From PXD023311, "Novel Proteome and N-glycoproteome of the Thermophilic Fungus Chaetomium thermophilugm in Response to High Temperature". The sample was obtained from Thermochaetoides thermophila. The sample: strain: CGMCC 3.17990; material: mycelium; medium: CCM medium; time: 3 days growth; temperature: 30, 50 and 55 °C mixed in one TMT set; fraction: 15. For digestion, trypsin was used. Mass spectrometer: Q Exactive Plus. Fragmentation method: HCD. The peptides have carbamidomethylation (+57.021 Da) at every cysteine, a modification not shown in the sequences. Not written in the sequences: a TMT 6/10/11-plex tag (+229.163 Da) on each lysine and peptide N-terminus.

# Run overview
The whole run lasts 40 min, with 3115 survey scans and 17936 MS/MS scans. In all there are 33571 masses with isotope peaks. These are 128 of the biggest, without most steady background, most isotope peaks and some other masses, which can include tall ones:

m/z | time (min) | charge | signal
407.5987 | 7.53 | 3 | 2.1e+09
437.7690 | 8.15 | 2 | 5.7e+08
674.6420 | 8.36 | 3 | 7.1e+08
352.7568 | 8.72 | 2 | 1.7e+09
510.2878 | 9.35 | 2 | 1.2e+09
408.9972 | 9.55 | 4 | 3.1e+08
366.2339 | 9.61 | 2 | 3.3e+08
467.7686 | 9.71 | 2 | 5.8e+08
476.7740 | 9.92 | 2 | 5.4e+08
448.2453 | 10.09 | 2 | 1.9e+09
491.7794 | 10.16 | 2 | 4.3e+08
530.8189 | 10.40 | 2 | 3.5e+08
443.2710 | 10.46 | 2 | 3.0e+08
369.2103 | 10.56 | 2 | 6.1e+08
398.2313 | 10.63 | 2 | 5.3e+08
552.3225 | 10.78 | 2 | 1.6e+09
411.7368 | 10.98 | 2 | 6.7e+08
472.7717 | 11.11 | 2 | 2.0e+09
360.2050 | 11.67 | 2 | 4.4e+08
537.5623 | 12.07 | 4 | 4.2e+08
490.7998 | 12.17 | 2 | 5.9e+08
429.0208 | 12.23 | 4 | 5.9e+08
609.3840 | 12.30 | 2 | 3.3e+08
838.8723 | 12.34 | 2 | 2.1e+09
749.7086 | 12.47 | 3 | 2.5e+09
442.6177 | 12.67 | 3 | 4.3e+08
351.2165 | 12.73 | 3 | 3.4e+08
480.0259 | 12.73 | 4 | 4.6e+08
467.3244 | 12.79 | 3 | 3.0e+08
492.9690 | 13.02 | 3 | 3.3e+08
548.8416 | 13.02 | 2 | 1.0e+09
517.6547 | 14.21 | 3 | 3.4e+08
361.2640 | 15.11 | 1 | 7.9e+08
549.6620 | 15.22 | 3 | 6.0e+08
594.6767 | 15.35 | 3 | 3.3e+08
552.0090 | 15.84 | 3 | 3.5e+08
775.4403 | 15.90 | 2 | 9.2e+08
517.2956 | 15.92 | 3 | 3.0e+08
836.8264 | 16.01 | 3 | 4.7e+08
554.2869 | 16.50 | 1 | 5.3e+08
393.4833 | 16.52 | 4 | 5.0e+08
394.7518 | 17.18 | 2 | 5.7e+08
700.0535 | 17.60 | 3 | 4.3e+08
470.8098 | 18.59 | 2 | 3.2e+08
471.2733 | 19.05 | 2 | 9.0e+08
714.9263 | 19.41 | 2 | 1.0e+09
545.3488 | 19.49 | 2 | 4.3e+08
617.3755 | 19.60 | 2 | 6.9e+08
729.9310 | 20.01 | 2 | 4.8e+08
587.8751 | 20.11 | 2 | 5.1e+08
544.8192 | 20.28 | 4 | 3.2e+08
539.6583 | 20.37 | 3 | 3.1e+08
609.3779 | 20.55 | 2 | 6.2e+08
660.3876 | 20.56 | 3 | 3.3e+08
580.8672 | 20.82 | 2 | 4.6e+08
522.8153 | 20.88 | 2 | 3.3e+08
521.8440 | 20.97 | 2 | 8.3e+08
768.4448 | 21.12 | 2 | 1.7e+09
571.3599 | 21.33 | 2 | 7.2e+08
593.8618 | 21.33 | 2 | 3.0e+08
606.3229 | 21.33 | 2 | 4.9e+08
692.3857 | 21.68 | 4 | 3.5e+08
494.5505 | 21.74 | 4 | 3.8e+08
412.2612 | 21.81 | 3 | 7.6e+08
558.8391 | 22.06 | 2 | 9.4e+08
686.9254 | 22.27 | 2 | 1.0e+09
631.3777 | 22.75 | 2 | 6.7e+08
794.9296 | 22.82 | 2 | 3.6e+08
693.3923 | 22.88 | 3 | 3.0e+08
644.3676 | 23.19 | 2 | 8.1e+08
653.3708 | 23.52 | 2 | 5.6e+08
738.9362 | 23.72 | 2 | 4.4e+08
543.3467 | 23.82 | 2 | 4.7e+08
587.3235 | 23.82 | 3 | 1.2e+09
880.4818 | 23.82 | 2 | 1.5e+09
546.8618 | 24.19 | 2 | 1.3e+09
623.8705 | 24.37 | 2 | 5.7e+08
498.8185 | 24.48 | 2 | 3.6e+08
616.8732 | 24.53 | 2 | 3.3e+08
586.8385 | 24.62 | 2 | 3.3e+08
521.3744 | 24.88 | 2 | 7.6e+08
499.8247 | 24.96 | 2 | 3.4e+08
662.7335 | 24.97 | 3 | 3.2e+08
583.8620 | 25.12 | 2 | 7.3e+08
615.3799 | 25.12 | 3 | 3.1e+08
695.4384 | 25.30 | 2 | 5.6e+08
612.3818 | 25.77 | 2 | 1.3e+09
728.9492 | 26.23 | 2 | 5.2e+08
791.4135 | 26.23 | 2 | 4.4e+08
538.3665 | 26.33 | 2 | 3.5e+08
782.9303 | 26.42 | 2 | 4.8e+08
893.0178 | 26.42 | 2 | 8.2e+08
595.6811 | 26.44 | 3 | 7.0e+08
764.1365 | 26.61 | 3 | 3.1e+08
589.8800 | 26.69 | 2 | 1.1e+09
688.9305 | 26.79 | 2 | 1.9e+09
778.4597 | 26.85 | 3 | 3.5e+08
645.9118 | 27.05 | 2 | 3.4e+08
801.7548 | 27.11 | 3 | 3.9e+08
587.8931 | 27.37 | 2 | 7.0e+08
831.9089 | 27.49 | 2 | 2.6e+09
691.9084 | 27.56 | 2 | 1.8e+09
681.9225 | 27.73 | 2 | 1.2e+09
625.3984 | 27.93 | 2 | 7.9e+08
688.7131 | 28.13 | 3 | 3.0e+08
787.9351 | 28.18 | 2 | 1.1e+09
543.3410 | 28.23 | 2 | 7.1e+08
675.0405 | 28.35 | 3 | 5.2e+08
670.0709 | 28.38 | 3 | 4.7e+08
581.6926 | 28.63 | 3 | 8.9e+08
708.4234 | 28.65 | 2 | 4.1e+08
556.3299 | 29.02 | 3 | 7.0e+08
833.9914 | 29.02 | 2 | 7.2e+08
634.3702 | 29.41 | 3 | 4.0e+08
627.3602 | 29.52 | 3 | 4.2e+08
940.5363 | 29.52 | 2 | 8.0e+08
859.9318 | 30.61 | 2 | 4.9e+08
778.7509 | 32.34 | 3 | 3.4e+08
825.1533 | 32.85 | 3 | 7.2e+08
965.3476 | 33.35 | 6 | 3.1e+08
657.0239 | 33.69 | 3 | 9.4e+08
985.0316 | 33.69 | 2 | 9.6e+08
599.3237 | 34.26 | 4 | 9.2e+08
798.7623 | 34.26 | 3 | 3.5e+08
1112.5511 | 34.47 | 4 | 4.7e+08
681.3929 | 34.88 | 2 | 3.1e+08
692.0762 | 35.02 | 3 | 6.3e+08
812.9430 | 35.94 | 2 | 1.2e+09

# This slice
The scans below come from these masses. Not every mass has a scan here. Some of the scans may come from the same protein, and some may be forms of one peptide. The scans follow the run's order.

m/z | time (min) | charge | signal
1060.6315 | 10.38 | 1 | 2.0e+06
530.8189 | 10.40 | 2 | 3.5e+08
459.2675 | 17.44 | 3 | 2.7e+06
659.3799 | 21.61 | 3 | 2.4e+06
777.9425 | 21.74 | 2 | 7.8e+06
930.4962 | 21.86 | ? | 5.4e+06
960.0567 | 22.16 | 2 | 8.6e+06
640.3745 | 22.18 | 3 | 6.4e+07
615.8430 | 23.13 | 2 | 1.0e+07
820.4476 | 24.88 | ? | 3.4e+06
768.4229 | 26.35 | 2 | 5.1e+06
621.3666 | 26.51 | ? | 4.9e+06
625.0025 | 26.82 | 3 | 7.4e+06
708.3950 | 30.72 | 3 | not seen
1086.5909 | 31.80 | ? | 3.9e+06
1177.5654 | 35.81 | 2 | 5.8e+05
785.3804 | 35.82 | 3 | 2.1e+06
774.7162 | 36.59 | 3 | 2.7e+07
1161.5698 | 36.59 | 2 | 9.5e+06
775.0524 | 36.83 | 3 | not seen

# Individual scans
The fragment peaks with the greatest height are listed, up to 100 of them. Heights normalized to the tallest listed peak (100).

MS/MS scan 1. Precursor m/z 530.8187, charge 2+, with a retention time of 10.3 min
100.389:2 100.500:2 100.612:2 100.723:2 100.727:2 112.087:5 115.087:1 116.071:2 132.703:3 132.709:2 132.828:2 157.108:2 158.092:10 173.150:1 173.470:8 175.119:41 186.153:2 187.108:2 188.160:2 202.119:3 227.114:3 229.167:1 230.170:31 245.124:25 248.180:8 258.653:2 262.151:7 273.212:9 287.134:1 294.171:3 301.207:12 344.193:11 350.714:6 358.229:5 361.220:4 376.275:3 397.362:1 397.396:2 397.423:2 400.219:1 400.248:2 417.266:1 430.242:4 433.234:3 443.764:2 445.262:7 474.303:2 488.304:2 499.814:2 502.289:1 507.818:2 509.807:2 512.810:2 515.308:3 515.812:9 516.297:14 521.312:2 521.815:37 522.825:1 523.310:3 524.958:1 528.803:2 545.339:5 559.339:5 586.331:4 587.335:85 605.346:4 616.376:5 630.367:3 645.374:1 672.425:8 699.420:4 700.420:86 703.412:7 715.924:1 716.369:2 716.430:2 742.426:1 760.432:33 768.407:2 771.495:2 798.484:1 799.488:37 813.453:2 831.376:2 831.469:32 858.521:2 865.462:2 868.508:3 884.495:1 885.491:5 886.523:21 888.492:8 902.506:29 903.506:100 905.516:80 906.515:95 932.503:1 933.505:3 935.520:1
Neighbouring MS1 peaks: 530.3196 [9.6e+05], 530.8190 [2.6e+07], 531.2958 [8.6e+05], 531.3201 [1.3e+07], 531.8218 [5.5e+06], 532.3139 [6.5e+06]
Annotated peaks: y1 175.12, y2 262.15, y3 361.22, y4 474.30, y5 545.34, y6 616.38, y7 703.41, y8 760.43, b1 301.21, b2 358.23, b3 445.26, b4 516.30, b5 587.34, b6 700.42, b7 799.49, b8 886.52, y1-H2O 157.11, y1-NH3 158.09, y2-NH3 245.12, y3-NH3 344.19, y8-H2O 742.43, b8-H2O 868.51, a1 273.21, a3 417.27, a4 488.30, a5 559.34, a6 672.43, a7 771.50, a8 858.52, precursor-H2O^2+ 521.82, VS internal 187.11, GSAA internal 287.13, imm(R-NH3) 112.09, intact tag 230.17
Putative peptide: AGSAAIVSR (prob. 99%)
Source protein: L-glutamate gamma-semialdehyde dehydrogenase (CTHT_0060010, G0SEX2, Chaetomium thermophilum)

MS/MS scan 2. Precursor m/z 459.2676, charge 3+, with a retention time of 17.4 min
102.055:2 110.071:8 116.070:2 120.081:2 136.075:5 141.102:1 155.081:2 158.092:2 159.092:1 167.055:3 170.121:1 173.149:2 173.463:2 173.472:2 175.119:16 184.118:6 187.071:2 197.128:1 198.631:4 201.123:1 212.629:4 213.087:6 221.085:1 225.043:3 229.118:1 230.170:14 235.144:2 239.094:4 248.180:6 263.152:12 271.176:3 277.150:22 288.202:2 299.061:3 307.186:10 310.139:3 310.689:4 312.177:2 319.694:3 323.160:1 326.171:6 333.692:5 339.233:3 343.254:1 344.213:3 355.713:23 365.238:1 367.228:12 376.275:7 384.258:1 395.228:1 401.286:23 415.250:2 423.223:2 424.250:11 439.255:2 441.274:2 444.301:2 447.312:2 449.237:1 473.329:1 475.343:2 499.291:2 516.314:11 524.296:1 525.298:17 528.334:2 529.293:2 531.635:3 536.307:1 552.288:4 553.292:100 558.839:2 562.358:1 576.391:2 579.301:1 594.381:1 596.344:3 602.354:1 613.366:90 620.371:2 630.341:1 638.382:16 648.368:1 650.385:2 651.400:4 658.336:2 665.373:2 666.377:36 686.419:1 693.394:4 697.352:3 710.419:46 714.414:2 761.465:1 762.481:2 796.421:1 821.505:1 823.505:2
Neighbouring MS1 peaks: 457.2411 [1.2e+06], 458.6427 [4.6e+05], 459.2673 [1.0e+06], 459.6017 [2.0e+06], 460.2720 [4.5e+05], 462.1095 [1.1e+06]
Annotated peaks: y1 175.12, y2 288.20, y3 401.29, y4 516.31, y5 613.37, y5^2+ 307.19, y6 710.42, y6^2+ 355.71, y7 823.51, b1 367.23, b1^2+ 184.12, b2 424.25, b2^2+ 212.63, b3 553.29, b3^2+ 277.15, b4 666.38, b4^2+ 333.69, y1-NH3 158.09, y2-NH3 271.18, y3-NH3 384.26, y4-NH3 499.29, y5-NH3 596.34, y6-NH3 693.39, b4-H2O 648.37, a1 339.23, a3 525.30, a4 638.38, GE internal 187.07, DI-CO internal 201.12, PD internal 213.09, DI internal 229.12, PPD internal 310.14, PDI internal 326.17, LPPD internal 423.22, PDIL internal 439.26, PPDIL internal 536.31, imm(E) 102.06, imm(H) 110.07, intact tag 230.17
Putative peptide: HGELPPDILR (prob. 99%)
Source protein: Ubiquitin-like 1-activating enzyme E1A (CTHT_0025850, G0S685, Chaetomium thermophilum)

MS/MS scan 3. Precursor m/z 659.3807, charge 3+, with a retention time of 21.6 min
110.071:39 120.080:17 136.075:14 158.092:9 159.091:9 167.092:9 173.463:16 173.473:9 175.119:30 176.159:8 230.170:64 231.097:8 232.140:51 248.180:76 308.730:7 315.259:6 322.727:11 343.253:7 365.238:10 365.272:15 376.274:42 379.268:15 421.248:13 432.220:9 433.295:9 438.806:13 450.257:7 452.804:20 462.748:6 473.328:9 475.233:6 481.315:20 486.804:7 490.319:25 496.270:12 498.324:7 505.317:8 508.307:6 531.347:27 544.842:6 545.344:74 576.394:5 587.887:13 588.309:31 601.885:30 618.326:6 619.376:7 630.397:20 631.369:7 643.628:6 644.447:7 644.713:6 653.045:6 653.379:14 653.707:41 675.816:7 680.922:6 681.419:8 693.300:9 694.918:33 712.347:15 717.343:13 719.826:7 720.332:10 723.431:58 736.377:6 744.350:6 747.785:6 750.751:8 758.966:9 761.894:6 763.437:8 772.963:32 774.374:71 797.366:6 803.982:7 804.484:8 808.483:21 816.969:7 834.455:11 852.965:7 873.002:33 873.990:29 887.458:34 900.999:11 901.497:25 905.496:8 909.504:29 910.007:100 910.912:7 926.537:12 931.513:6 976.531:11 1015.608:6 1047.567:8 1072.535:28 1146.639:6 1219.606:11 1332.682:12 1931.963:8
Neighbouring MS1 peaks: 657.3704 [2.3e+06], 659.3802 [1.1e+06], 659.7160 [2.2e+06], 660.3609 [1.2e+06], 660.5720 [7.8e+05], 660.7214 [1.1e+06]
Annotated peaks: no ion series assigned
Putative peptide: no reliable match

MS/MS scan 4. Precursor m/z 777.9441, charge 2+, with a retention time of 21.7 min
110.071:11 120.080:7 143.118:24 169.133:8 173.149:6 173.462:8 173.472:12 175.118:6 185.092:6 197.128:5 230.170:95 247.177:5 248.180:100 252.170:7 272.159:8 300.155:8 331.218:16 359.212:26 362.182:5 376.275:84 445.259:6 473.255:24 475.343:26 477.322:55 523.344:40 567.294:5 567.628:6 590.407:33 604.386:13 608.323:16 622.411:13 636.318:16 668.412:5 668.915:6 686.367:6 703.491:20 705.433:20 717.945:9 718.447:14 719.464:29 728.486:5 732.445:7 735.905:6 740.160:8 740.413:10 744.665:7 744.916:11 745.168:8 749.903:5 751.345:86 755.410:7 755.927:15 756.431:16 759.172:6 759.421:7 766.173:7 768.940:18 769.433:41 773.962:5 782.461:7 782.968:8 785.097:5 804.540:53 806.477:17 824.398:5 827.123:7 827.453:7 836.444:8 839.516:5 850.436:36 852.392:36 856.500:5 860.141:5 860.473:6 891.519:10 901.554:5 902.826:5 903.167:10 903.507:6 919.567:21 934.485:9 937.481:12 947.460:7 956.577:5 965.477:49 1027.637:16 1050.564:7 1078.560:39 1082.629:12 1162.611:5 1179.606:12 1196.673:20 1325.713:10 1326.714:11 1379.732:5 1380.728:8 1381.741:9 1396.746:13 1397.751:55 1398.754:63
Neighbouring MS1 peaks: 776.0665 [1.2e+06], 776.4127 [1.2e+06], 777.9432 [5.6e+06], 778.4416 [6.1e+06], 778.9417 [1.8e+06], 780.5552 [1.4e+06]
Annotated peaks: y1 376.28, y2 477.32, y3 590.41, y4 703.49, y5 804.54, y6 919.57, y7 1082.63, y8 1196.67, b1 359.21, b2 473.26, b3 636.32, b4 751.35, b5 852.39, b6 965.48, b7 1078.56, b8 1179.61, y6-H2O 901.55, b6-H2O 947.46, a1 331.22, a2 445.26, a3 608.32, a5 824.40, a6 937.48, a7 1050.56, precursor-H2O^2+ 768.94, precursor-NH3^2+ 769.43, intact tag 230.17
Putative peptide: ENYDTLITK (prob. 99%)
Source protein: Vacuolar protein sorting-associated protein 35 (CTHT_0035730, G0S709, Chaetomium thermophilum)

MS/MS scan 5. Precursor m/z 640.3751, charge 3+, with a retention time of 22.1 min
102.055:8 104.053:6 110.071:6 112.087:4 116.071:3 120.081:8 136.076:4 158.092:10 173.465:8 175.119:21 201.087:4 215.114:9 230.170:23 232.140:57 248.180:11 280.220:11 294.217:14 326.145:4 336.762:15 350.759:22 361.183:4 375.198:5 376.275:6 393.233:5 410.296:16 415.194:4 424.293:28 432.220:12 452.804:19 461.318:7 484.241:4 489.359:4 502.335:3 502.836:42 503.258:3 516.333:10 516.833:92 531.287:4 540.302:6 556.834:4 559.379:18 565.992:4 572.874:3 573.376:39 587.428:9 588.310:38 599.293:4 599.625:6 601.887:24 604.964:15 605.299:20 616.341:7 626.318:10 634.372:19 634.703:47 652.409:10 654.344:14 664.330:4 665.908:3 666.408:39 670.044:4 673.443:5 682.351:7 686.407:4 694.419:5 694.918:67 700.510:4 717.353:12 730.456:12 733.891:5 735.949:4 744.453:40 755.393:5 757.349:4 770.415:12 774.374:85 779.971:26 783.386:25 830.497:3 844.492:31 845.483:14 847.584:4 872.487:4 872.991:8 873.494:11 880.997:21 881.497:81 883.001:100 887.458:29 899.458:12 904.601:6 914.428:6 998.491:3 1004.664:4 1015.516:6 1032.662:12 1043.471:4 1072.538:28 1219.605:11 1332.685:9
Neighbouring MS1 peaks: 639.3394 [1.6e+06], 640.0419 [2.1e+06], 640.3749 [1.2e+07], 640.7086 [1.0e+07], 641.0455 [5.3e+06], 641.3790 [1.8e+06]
Annotated peaks: y1 175.12, y2 232.14, y3 361.18, y4 432.22, y5 531.29, y6 588.31, y7 717.35, y8 774.37, y9 887.46, y10 1015.52, y11 1072.54, y12 1219.61, y13 1332.69, b1 587.43, b1^2+ 294.22, b2 700.51, b2^2+ 350.76, b3 847.58, b3^2+ 424.29, b4 904.60, b4^2+ 452.80, b5 1032.66, b5^2+ 516.83, b6^2+ 573.38, b7^2+ 601.89, b8^2+ 666.41, b9^2+ 694.92, b10^2+ 744.45, b11^2+ 779.97, b12^2+ 844.49, y1-NH3 158.09, y2-NH3 215.11, y4-NH3 415.19, y8-NH3 757.35, y10-NH3 998.49, b9-NH3^2+ 686.41, a5 1004.66, precursor-H2O^3+ 634.37, precursor-NH3^3+ 634.70, AE internal 201.09, imm(E) 102.06, imm(R-NH3) 112.09, imm(F) 120.08, intact tag 230.17
Putative peptide: KLFGQIGEGVAEGR (prob. 99%)
Source protein: L-glutamate gamma-semialdehyde dehydrogenase (CTHT_0060010, G0SEX2, Chaetomium thermophilum)

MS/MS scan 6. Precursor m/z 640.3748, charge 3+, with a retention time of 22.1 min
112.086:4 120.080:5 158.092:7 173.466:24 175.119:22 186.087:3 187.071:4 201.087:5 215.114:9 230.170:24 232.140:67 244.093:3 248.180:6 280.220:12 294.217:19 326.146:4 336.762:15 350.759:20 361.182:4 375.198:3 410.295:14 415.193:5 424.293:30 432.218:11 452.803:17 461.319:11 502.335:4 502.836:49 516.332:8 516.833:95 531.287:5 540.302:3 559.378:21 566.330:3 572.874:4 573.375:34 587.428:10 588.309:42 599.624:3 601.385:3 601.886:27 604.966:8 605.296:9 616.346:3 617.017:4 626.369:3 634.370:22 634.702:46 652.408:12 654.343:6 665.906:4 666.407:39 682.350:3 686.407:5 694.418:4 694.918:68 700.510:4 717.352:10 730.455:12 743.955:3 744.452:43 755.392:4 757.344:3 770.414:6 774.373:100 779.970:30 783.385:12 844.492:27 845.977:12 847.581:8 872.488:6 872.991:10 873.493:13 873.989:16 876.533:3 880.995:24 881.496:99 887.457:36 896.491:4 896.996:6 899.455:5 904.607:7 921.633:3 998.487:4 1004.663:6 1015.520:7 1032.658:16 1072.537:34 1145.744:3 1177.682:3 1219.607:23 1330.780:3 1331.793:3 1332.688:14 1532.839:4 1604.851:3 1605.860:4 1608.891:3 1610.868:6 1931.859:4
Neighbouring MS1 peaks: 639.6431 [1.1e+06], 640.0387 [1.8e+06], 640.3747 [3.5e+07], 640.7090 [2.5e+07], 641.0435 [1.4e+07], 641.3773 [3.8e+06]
Same precursor as scan 5 and at about the same time. The peaks in common include scan 5's y6, y7, y8, y9, y10, y11, y12 and y13.
Annotated peaks: y1 175.12, y2 232.14, y3 361.18, y4 432.22, y5 531.29, y6 588.31, y7 717.35, y8 774.37, y9 887.46, y10 1015.52, y11 1072.54, y12 1219.61, y13 1332.69, b1 587.43, b1^2+ 294.22, b2 700.51, b2^2+ 350.76, b3 847.58, b3^2+ 424.29, b4 904.61, b4^2+ 452.80, b5 1032.66, b5^2+ 516.83, b6 1145.74, b6^2+ 573.38, b7^2+ 601.89, b8^2+ 666.41, b9^2+ 694.92, b10^2+ 744.45, b11^2+ 779.97, b12^2+ 844.49, y1-NH3 158.09, y2-NH3 215.11, y4-NH3 415.19, y8-NH3 757.34, y10-NH3 998.49, b9-NH3^2+ 686.41, a5 1004.66, precursor-H2O^3+ 634.37, precursor-NH3^3+ 634.70, GQ internal 186.09, GE internal 187.07, AE internal 201.09, GEG internal 244.09, imm(R-NH3) 112.09, imm(F) 120.08, intact tag 230.17
Putative peptide: KLFGQIGEGVAEGR (prob. 99%)
Source protein: L-glutamate gamma-semialdehyde dehydrogenase (CTHT_0060010, G0SEX2, Chaetomium thermophilum)

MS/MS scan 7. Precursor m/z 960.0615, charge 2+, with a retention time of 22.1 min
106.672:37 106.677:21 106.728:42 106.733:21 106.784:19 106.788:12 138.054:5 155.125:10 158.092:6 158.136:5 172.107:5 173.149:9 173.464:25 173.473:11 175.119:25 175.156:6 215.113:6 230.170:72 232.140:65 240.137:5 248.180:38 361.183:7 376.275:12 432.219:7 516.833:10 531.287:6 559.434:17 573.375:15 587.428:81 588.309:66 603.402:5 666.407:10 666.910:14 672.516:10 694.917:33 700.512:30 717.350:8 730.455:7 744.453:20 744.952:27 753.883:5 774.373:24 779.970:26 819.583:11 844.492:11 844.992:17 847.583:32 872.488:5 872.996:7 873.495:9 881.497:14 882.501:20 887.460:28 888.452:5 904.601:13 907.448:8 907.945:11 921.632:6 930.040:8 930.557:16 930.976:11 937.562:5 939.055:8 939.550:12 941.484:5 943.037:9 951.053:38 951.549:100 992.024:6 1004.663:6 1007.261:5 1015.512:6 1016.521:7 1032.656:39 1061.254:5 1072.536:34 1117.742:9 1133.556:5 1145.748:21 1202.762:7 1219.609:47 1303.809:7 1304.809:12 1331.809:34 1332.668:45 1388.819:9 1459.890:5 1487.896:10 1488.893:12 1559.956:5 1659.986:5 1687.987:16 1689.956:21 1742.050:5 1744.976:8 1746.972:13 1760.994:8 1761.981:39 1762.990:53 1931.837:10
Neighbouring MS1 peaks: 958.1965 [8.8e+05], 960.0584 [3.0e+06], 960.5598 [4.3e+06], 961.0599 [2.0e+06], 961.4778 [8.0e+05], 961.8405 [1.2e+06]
The same neutral mass as scan 5, at another charge and at about the same time. Recurring here: scan 5's y5, y6, y7, y8, y9, y10, y11 and y12.
Annotated peaks: y1 175.12, y2 232.14, y3 361.18, y4 432.22, y5 531.29, y6 588.31, y7 717.35, y8 774.37, y9 887.46, y10 1015.51, y11 1072.54, y12 1219.61, b1 587.43, b2 700.51, b3 847.58, b4 904.60, b5 1032.66, b6 1145.75, b7 1202.76, b8 1331.81, b8^2+ 666.41, b9 1388.82, b9^2+ 694.92, b10 1487.90, b10^2+ 744.45, b11^2+ 779.97, b12 1687.99, b12^2+ 844.49, b13^2+ 873.00, y1-NH3 158.09, y2-NH3 215.11, a1 559.43, a2 672.52, a3 819.58, a5 1004.66, a6 1117.74, a8 1303.81, a12 1659.99, precursor-H2O^2+ 951.05, precursor-NH3^2+ 951.55, intact tag 230.17, b8^2+ M+1 666.91, b10^2+ M+1 744.95, b12^2+ M+1 844.99, b13^2+ M+1 873.50, y10 M+1 1016.52, b10 M+1 1488.89
Putative peptide: KLFGQIGEGVAEGR (prob. 99%)
Source protein: L-glutamate gamma-semialdehyde dehydrogenase (CTHT_0060010, G0SEX2, Chaetomium thermophilum)

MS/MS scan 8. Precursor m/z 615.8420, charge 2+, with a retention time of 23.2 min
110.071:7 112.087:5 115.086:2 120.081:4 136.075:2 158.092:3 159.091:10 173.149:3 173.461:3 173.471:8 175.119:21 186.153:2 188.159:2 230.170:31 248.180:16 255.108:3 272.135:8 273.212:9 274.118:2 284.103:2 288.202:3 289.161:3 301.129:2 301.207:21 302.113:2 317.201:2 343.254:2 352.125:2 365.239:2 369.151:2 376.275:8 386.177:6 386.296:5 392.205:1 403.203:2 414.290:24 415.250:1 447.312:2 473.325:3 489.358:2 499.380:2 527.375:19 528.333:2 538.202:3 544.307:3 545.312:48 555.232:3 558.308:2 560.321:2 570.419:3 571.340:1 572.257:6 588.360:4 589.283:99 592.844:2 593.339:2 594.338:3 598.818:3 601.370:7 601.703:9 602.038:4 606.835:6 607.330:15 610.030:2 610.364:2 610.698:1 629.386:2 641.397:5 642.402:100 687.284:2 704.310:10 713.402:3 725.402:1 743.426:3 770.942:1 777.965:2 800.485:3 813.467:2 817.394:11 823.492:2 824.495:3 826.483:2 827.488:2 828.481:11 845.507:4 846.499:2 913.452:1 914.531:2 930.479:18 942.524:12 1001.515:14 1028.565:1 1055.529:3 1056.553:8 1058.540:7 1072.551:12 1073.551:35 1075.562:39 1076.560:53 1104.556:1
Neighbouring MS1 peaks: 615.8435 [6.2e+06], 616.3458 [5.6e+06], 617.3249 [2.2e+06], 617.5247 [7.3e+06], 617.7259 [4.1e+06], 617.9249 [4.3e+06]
Annotated peaks: y1 175.12, y2 289.16, y3 403.20, y4 589.28, y5 704.31, y6 817.39, y7 930.48, b1 301.21, b2 414.29, b3 527.38, b4 642.40, b5 828.48, b6 942.52, y1-NH3 158.09, y2-NH3 272.14, y3-NH3 386.18, y4-NH3 572.26, y5-NH3 687.28, y7-NH3 913.45, a1 273.21, a2 386.30, a3 499.38, a5 800.49, a6 914.53, precursor-H2O^2+ 606.84, precursor-NH3^2+ 607.33, DW-CO internal 274.12, WN internal 301.13, DW internal 302.11, imm(R-NH3) 112.09, imm(W) 159.09, intact tag 230.17
Putative peptide: ALIDWNNR (prob. 99%)
Source protein: NAD(+) diphosphatase (CTHT_0023570, G0S500, Chaetomium thermophilum)

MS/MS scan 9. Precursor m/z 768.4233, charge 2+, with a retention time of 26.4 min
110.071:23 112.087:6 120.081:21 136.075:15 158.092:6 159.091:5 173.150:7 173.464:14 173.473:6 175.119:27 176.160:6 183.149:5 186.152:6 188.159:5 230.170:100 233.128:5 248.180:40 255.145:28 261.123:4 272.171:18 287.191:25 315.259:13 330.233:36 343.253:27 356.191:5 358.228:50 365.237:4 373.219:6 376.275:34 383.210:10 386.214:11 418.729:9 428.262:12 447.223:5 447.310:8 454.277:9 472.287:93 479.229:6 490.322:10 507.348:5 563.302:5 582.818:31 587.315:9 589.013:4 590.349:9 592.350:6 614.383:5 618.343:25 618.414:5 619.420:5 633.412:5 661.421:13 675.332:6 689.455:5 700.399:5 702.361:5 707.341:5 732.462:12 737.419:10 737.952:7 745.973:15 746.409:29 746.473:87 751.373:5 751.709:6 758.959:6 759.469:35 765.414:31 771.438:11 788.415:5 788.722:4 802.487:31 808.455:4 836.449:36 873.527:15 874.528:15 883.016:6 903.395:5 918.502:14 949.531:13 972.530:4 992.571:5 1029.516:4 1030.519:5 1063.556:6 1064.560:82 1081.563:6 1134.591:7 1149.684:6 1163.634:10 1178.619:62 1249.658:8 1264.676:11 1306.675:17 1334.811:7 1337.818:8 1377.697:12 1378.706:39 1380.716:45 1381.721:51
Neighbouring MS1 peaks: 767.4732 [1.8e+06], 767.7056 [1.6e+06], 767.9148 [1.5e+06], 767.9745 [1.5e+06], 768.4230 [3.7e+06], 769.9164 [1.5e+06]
Annotated peaks: y1 175.12, y2 272.17, y3 373.22, y4 472.29, y5 587.32, y6 700.40, y7 771.44, y8 918.50, y9 1081.56, y10 1178.62, y11 1249.66, b1 287.19, b2 358.23, b4 618.34, b5 765.41, b6 836.45, b7 949.53, b8 1064.56, b9 1163.63, b10 1264.68, y1-NH3 158.09, y2-NH3 255.15, y3-NH3 356.19, y4-H2O 454.28, y9-H2O 1063.56, a2 330.23, a4 590.35, a5 737.42, a6 808.46, FAID internal 447.22, APYF internal 479.23, PYFAID internal 707.34, imm(R-NH3) 112.09, imm(F) 120.08, imm(Y) 136.08, intact tag 230.17
Putative peptide: GAPYFAIDVTPR (prob. 99%)
Source protein: NAD(+) diphosphatase (CTHT_0023570, G0S500, Chaetomium thermophilum)

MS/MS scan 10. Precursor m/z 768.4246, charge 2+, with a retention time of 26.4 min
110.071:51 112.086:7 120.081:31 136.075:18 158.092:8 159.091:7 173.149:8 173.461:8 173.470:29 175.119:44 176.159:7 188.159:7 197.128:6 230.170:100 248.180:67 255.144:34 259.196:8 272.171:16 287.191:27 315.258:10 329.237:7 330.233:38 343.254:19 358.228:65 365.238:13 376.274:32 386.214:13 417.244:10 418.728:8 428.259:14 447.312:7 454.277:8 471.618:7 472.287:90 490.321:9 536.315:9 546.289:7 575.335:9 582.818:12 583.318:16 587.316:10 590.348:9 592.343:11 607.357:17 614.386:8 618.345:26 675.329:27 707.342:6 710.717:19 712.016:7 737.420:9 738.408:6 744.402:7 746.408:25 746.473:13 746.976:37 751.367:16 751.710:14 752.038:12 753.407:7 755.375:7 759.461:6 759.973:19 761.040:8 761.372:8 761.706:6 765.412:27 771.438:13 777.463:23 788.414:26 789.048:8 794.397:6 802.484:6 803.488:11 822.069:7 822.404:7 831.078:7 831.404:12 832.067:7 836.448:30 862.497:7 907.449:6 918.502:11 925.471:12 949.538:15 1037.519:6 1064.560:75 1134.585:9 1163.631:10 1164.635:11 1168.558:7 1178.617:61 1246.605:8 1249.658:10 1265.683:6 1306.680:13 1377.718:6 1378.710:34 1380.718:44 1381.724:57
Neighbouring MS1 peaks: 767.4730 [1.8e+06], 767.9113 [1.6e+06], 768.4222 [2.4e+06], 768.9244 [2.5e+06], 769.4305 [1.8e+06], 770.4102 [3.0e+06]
Same precursor as scan 9 and at about the same time. Shared peaks include that scan's y1, y2, y4, y5, y7, y8, y10 and y11.
Annotated peaks: y1 175.12, y2 272.17, y4 472.29, y5 587.32, y7 771.44, y8 918.50, y10 1178.62, y11 1249.66, b1 287.19, b2 358.23, b4 618.35, b5 765.41, b6 836.45, b7 949.54, b8 1064.56, b9 1163.63, y1-NH3 158.09, y2-NH3 255.14, y4-H2O 454.28, a1 259.20, a2 330.23, a4 590.35, a5 737.42, PYFAID internal 707.34, imm(R-NH3) 112.09, imm(F) 120.08, imm(Y) 136.08, intact tag 230.17, b9 M+1 1164.64
Putative peptide: GAPYFAIDVTPR (prob. 99%)
Source protein: NAD(+) diphosphatase (CTHT_0023570, G0S500, Chaetomium thermophilum)

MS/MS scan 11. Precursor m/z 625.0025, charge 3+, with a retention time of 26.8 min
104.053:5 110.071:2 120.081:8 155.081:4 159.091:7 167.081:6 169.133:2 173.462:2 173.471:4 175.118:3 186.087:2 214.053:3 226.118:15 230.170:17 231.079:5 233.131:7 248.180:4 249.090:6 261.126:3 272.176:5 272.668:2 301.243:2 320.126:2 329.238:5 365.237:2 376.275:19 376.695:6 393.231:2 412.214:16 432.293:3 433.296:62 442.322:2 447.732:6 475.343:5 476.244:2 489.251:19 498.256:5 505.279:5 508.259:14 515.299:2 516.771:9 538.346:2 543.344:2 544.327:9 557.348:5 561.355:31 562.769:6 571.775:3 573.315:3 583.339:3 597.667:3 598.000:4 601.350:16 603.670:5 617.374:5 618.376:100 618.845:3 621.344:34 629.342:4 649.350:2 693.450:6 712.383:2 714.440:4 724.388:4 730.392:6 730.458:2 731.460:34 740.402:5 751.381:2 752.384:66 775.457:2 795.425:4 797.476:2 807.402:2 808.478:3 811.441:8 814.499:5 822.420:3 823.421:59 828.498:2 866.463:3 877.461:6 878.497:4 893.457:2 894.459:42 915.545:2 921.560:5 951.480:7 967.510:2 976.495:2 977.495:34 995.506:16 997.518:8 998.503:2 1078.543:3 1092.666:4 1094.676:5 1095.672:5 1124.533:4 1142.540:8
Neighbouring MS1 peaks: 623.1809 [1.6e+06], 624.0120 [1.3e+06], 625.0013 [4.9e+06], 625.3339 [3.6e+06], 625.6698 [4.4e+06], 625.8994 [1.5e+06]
Annotated peaks: y1 376.28, y2 433.30, y3 561.36, y4 618.38, y5 731.46, y6 878.50, b1 393.23, b2 508.26, b3 621.34, b4 752.38, b5 823.42, b6 894.46, b7 995.51, b8 1142.54, y3-H2O 543.34, y3-NH3 544.33, y3-NH3^2+ 272.67, y4-NH3 601.35, y5-NH3 714.44, y6-CH4SO 814.50, y7-CH4SO 915.55, b7-H2O 977.50, b8-CH4SO 1078.54, b8-H2O 1124.53, a1 365.24, a4 724.39, a5 795.43, a6 866.46, a7 967.51, precursor-CH4SO^3+ 603.67, GQ internal 186.09, TM(+15.99)-H2O internal 231.08, M(+15.99)L-CO internal 233.13, TM(+15.99) internal 249.09, M(+15.99)L internal 261.13, ATM(+15.99) internal 320.13, imm(M) 104.05, intact tag 230.17
Putative peptide: YDLMAATM(+15.99)LGQGK (prob. 99%)
Source protein: L-glutamate gamma-semialdehyde dehydrogenase (CTHT_0060010, G0SEX2, Chaetomium thermophilum)

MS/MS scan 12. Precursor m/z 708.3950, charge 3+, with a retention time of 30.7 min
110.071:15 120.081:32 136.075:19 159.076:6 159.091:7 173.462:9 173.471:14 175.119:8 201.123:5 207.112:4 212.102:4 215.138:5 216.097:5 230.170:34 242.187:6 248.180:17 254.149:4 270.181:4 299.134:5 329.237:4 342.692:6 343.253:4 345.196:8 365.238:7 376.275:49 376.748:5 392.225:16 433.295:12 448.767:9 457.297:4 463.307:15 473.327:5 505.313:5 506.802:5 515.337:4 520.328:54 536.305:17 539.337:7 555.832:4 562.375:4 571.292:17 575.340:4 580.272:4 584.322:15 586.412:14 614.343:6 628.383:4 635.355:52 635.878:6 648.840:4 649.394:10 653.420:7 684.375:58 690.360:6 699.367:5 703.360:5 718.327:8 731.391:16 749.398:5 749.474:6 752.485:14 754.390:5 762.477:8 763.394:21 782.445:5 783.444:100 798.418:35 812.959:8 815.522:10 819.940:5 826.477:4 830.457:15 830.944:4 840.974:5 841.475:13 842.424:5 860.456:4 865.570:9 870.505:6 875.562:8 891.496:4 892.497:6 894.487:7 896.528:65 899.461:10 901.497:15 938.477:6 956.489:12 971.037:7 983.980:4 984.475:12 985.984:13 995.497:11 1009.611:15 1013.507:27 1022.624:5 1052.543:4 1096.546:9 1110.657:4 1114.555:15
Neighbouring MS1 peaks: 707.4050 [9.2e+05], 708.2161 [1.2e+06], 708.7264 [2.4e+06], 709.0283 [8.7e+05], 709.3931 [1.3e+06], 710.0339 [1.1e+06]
Annotated peaks: y1 376.28, y2 463.31, y3 520.33, y4 635.36, y5 798.42, y6 899.46, y7 956.49, y8 1013.51, y9 1114.56, b1 345.20, b3 571.29, b4 684.38, b5 783.44, b6 896.53, b7 1009.61, b8 1110.66, y7-H2O 938.48, y8-H2O 995.50, y9-H2O 1096.55, TG internal 159.08, LT internal 215.14, TGG internal 216.10, imm(Y) 136.08, intact tag 230.17
Putative peptide: DPELVLLTGGTYDGSK (prob. 99%)
Source protein: L-glutamate gamma-semialdehyde dehydrogenase (CTHT_0060010, G0SEX2, Chaetomium thermophilum)

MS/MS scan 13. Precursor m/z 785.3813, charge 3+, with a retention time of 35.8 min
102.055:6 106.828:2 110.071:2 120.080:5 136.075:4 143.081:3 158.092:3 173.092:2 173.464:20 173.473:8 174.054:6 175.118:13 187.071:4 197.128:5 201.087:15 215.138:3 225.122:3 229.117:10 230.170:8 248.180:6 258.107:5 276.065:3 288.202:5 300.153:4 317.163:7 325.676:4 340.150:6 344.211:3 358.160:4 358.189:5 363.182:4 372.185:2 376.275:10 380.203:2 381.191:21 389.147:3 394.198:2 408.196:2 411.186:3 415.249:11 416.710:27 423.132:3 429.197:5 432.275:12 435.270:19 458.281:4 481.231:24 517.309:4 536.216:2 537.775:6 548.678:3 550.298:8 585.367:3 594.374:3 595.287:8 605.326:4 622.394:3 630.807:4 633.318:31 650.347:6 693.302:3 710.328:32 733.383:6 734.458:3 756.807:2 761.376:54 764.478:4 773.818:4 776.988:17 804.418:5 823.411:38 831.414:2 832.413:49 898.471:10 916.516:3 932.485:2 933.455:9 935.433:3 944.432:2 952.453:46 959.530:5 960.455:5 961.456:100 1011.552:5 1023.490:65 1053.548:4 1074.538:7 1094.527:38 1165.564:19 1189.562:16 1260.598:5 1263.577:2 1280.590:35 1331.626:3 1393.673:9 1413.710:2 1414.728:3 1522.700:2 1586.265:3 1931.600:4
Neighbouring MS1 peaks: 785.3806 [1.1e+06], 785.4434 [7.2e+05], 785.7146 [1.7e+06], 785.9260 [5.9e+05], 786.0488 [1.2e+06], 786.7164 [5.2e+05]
Annotated peaks: y1 175.12, y2 288.20, y3 435.27, y4 550.30, y5 710.33, y6 823.41, y7 952.45, y8 1023.49, y9 1094.53, y10 1165.56, y11 1280.59, y12 1393.67, b1 344.21, b2 415.25, b3 633.32, b4 761.38, b5 832.41, b6 961.46, b7 1074.54, b8 1189.56, b9 1260.60, y1-NH3 158.09, y5-NH3 693.30, y7-NH3 935.43, b6-NH3 944.43, a3 605.33, a4 733.38, a5 804.42, a6 933.46, AA internal 143.08, AE-CO internal 173.09, DA internal 187.07, AE internal 201.09, ID internal 229.12, DAA internal 258.11, CD internal 276.07, IDA internal 300.15, EID-H2O internal 340.15, EID internal 358.16, LCD internal 389.15, CDF internal 423.13, AEID internal 429.20, LCDF internal 536.22, imm(E) 102.06, imm(F) 120.08, intact tag 230.17
Putative peptide: NAW(+31.99)QAEIDAAAELCDFLR (prob. 90%)
Source protein: L-glutamate gamma-semialdehyde dehydrogenase (CTHT_0060010, G0SEX2, Chaetomium thermophilum)

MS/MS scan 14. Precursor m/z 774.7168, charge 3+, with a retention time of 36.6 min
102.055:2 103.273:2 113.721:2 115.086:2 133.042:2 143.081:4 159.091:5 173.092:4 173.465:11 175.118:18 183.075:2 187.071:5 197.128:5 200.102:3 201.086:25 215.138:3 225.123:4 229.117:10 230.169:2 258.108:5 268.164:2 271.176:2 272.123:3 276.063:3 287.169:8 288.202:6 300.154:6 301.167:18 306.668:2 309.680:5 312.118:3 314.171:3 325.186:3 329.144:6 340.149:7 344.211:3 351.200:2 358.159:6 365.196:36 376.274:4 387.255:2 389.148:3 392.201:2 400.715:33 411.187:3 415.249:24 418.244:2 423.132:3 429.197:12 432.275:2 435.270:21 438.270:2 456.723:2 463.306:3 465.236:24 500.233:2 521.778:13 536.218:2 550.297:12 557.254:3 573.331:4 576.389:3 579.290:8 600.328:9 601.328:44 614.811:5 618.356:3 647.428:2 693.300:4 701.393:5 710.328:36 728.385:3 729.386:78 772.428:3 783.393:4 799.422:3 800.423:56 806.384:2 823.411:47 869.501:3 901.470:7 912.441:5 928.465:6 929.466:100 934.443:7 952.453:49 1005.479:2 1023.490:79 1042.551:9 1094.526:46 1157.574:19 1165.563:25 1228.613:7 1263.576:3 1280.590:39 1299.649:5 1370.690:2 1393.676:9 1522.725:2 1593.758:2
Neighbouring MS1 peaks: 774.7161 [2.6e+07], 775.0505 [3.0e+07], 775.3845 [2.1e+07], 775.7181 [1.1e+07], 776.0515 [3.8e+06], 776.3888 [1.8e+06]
Against scan 13, the neutral mass is about 31.99 Da lighter. Recurring here: scan 13's y5, y6, y7, y8, y9, y10, y11 and y12. Moved by the same mass: that scan's b3 to 601.33, b4 to 729.39, b5 to 800.42, b6 to 929.47, b7 to 1042.55.
Annotated peaks: y1 175.12, y2 288.20, y3 435.27, y4 550.30, y5 710.33, y6 823.41, y7 952.45, y8 1023.49, y9 1094.53, y10 1165.56, y11 1280.59, y12 1393.68, y13 1522.73, y14 1593.76, b1 344.21, b2 415.25, b3 601.33, b4 729.39, b5 800.42, b6 929.47, b7 1042.55, b8 1157.57, b9 1228.61, b10 1299.65, b11 1370.69, y2-NH3 271.18, y3-NH3 418.24, y5-NH3 693.30, y6-NH3 806.38, y7-H2O 934.44, y8-H2O 1005.48, b5-NH3 783.39, b6-NH3 912.44, a2 387.26, a3 573.33, a4 701.39, a5 772.43, a6 901.47, AA-CO internal 115.09, AA internal 143.08, AE-CO internal 173.09, AE-H2O internal 183.08, DA internal 187.07, QA internal 200.10, AE internal 201.09, ID internal 229.12, DAA internal 258.11, AAE internal 272.12, CD internal 276.06, IDA internal 300.15, AEI internal 314.17, QAE internal 329.14, EID-H2O internal 340.15, EID internal 358.16, LCD internal 389.15, CDF internal 423.13, AEID internal 429.20, LCDF internal 536.22, imm(E) 102.06, imm(C(cam)) 133.04, imm(W) 159.09, intact tag 230.17
Putative peptide: NAWQAEIDAAAELCDFLR (prob. 99%)
Source protein: L-glutamate gamma-semialdehyde dehydrogenase (CTHT_0060010, G0SEX2, Chaetomium thermophilum)

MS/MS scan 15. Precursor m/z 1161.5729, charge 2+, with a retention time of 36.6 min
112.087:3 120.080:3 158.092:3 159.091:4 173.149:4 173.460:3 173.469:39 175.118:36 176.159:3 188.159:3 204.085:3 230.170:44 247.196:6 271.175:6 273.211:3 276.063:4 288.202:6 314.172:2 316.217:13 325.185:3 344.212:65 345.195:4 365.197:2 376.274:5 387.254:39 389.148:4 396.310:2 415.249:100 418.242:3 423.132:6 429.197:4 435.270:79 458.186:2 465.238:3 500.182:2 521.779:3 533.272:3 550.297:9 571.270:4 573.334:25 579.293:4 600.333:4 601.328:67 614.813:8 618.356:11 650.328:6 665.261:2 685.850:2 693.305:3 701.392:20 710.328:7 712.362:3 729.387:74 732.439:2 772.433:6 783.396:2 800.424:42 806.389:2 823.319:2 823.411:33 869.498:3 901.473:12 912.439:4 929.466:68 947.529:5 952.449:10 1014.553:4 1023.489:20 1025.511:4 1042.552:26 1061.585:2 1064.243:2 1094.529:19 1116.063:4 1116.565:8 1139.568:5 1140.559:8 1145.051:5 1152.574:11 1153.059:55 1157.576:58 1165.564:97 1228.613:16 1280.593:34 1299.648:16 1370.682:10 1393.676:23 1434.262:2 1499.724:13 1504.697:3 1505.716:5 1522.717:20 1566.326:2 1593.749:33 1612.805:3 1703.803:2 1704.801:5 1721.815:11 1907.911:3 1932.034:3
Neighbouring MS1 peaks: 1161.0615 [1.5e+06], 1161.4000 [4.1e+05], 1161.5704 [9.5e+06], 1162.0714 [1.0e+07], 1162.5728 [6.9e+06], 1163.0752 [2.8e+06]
The same neutral mass as scan 14, at another charge and at about the same time. The peaks in common include that scan's y7, y8, y9, y10, y11, y12, y13 and y14.
Annotated peaks: y1 175.12, y2 288.20, y3 435.27, y4 550.30, y5 710.33, y6 823.41, y7 952.45, y8 1023.49, y9 1094.53, y10 1165.56, y11 1280.59, y12 1393.68, y13 1522.72, y14 1593.75, y15 1721.82, b1 344.21, b2 415.25, b3 601.33, b4 729.39, b5 800.42, b6 929.47, b7 1042.55, b8 1157.58, b9 1228.61, b10 1299.65, b11 1370.68, b12 1499.72, b13 1612.81, y1-NH3 158.09, y2-NH3 271.18, y3-NH3 418.24, y4-NH3 533.27, y5-NH3 693.31, y6-NH3 806.39, y13-H2O 1504.70, y15-H2O 1703.80, b4-NH3 712.36, b5-NH3 783.40, b6-NH3 912.44, b8-H2O 1139.57, b8-NH3 1140.56, a1 316.22, a2 387.25, a3 573.33, a4 701.39, a5 772.43, a6 901.47, a7 1014.55, precursor-H2O^2+ 1152.57, precursor-NH3^2+ 1153.06, CD internal 276.06, AEI internal 314.17, LCD internal 389.15, CDF internal 423.13, AEID internal 429.20, imm(R-NH3) 112.09, imm(F) 120.08, imm(W) 159.09, intact tag 230.17
Putative peptide: NAWQAEIDAAAELCDFLR (prob. 99%)
Source protein: L-glutamate gamma-semialdehyde dehydrogenase (CTHT_0060010, G0SEX2, Chaetomium thermophilum)

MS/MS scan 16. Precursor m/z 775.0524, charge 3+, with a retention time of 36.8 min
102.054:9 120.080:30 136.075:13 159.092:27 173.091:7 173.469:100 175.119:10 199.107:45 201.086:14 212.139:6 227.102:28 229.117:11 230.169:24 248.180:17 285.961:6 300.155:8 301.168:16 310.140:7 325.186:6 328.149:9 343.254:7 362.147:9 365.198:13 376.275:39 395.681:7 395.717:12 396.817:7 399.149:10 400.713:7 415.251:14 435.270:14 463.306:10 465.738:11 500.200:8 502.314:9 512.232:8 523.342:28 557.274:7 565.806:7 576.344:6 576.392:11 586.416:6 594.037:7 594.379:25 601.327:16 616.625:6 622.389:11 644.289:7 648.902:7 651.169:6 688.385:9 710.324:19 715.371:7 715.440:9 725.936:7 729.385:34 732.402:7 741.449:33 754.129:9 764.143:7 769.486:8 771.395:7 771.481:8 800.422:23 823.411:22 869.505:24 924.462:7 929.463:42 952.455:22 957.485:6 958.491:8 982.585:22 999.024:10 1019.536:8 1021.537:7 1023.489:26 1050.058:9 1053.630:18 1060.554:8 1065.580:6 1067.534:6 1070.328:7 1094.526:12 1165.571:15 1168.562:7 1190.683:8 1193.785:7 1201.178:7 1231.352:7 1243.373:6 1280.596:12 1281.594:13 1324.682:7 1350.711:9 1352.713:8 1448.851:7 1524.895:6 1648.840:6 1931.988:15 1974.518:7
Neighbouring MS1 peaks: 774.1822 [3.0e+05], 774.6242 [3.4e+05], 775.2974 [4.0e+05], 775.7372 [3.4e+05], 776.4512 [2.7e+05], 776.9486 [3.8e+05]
Annotated peaks: y1 175.12, y3 435.27, y5 710.32, y6 823.41, y7 952.46, y8 1023.49, y9 1094.53, y10 1165.57, y11 1280.60, b2 415.25, b3 601.33, b4 729.39, b5 800.42, b6 929.46, IDA internal 300.16, imm(E) 102.05, imm(F) 120.08, imm(W) 159.09, intact tag 230.17, y11 M+1 1281.59
Putative peptide: NAWQAEIDAAAELCDFLR at M+1 (prob. 99%)
Source protein: L-glutamate gamma-semialdehyde dehydrogenase (CTHT_0060010, G0SEX2, Chaetomium thermophilum)

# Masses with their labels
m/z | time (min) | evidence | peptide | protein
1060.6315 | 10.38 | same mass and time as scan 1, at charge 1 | AGSAAIVSR | L-glutamate gamma-semialdehyde dehydrogenase (G0SEX2)
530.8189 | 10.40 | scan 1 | AGSAAIVSR | L-glutamate gamma-semialdehyde dehydrogenase (G0SEX2)
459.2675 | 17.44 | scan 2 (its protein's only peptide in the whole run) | HGELPPDILR | Ubiquitin-like 1-activating enzyme E1A (G0S685) (rests on one peptide)
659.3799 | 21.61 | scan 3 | unknown | -
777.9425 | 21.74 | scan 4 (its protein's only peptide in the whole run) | ENYDTLITK | Vacuolar protein sorting-associated protein 35 (G0S709) (rests on one peptide)
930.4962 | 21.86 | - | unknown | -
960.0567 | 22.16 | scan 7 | KLFGQIGEGVAEGR | L-glutamate gamma-semialdehyde dehydrogenase (G0SEX2)
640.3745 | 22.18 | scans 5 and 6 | KLFGQIGEGVAEGR | L-glutamate gamma-semialdehyde dehydrogenase (G0SEX2)
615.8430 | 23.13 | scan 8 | ALIDWNNR | NAD(+) diphosphatase (G0S500)
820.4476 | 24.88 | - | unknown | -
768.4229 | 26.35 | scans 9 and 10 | GAPYFAIDVTPR | NAD(+) diphosphatase (G0S500)
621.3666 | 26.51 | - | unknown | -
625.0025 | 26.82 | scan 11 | YDLMAATM(+15.99)LGQGK | L-glutamate gamma-semialdehyde dehydrogenase (G0SEX2)
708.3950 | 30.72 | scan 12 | DPELVLLTGGTYDGSK | L-glutamate gamma-semialdehyde dehydrogenase (G0SEX2)
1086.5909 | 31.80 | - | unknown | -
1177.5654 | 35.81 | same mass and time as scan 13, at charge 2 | NAW(+31.99)QAEIDAAAELCDFLR | L-glutamate gamma-semialdehyde dehydrogenase (G0SEX2)
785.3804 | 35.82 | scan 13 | NAW(+31.99)QAEIDAAAELCDFLR | L-glutamate gamma-semialdehyde dehydrogenase (G0SEX2)
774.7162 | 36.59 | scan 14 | NAWQAEIDAAAELCDFLR | L-glutamate gamma-semialdehyde dehydrogenase (G0SEX2)
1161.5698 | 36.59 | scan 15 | NAWQAEIDAAAELCDFLR | L-glutamate gamma-semialdehyde dehydrogenase (G0SEX2)
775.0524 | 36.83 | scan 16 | NAWQAEIDAAAELCDFLR at M+1 | L-glutamate gamma-semialdehyde dehydrogenase (G0SEX2)

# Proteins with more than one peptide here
- Scans 1, 5, 6, 7, 11, 12, 13, 14, 15 and 16: 5 peptides of L-glutamate gamma-semialdehyde dehydrogenase (CTHT_0060010, G0SEX2, Chaetomium thermophilum). These scans cover residues 124-154, 277-290, 395-410 and 523-531 of its 1051 residues.
- Scans 8, 9 and 10: 2 peptides of NAD(+) diphosphatase (CTHT_0023570, G0S500, Chaetomium thermophilum). These scans cover residues 141-152 and 196-203 of its 414 residues.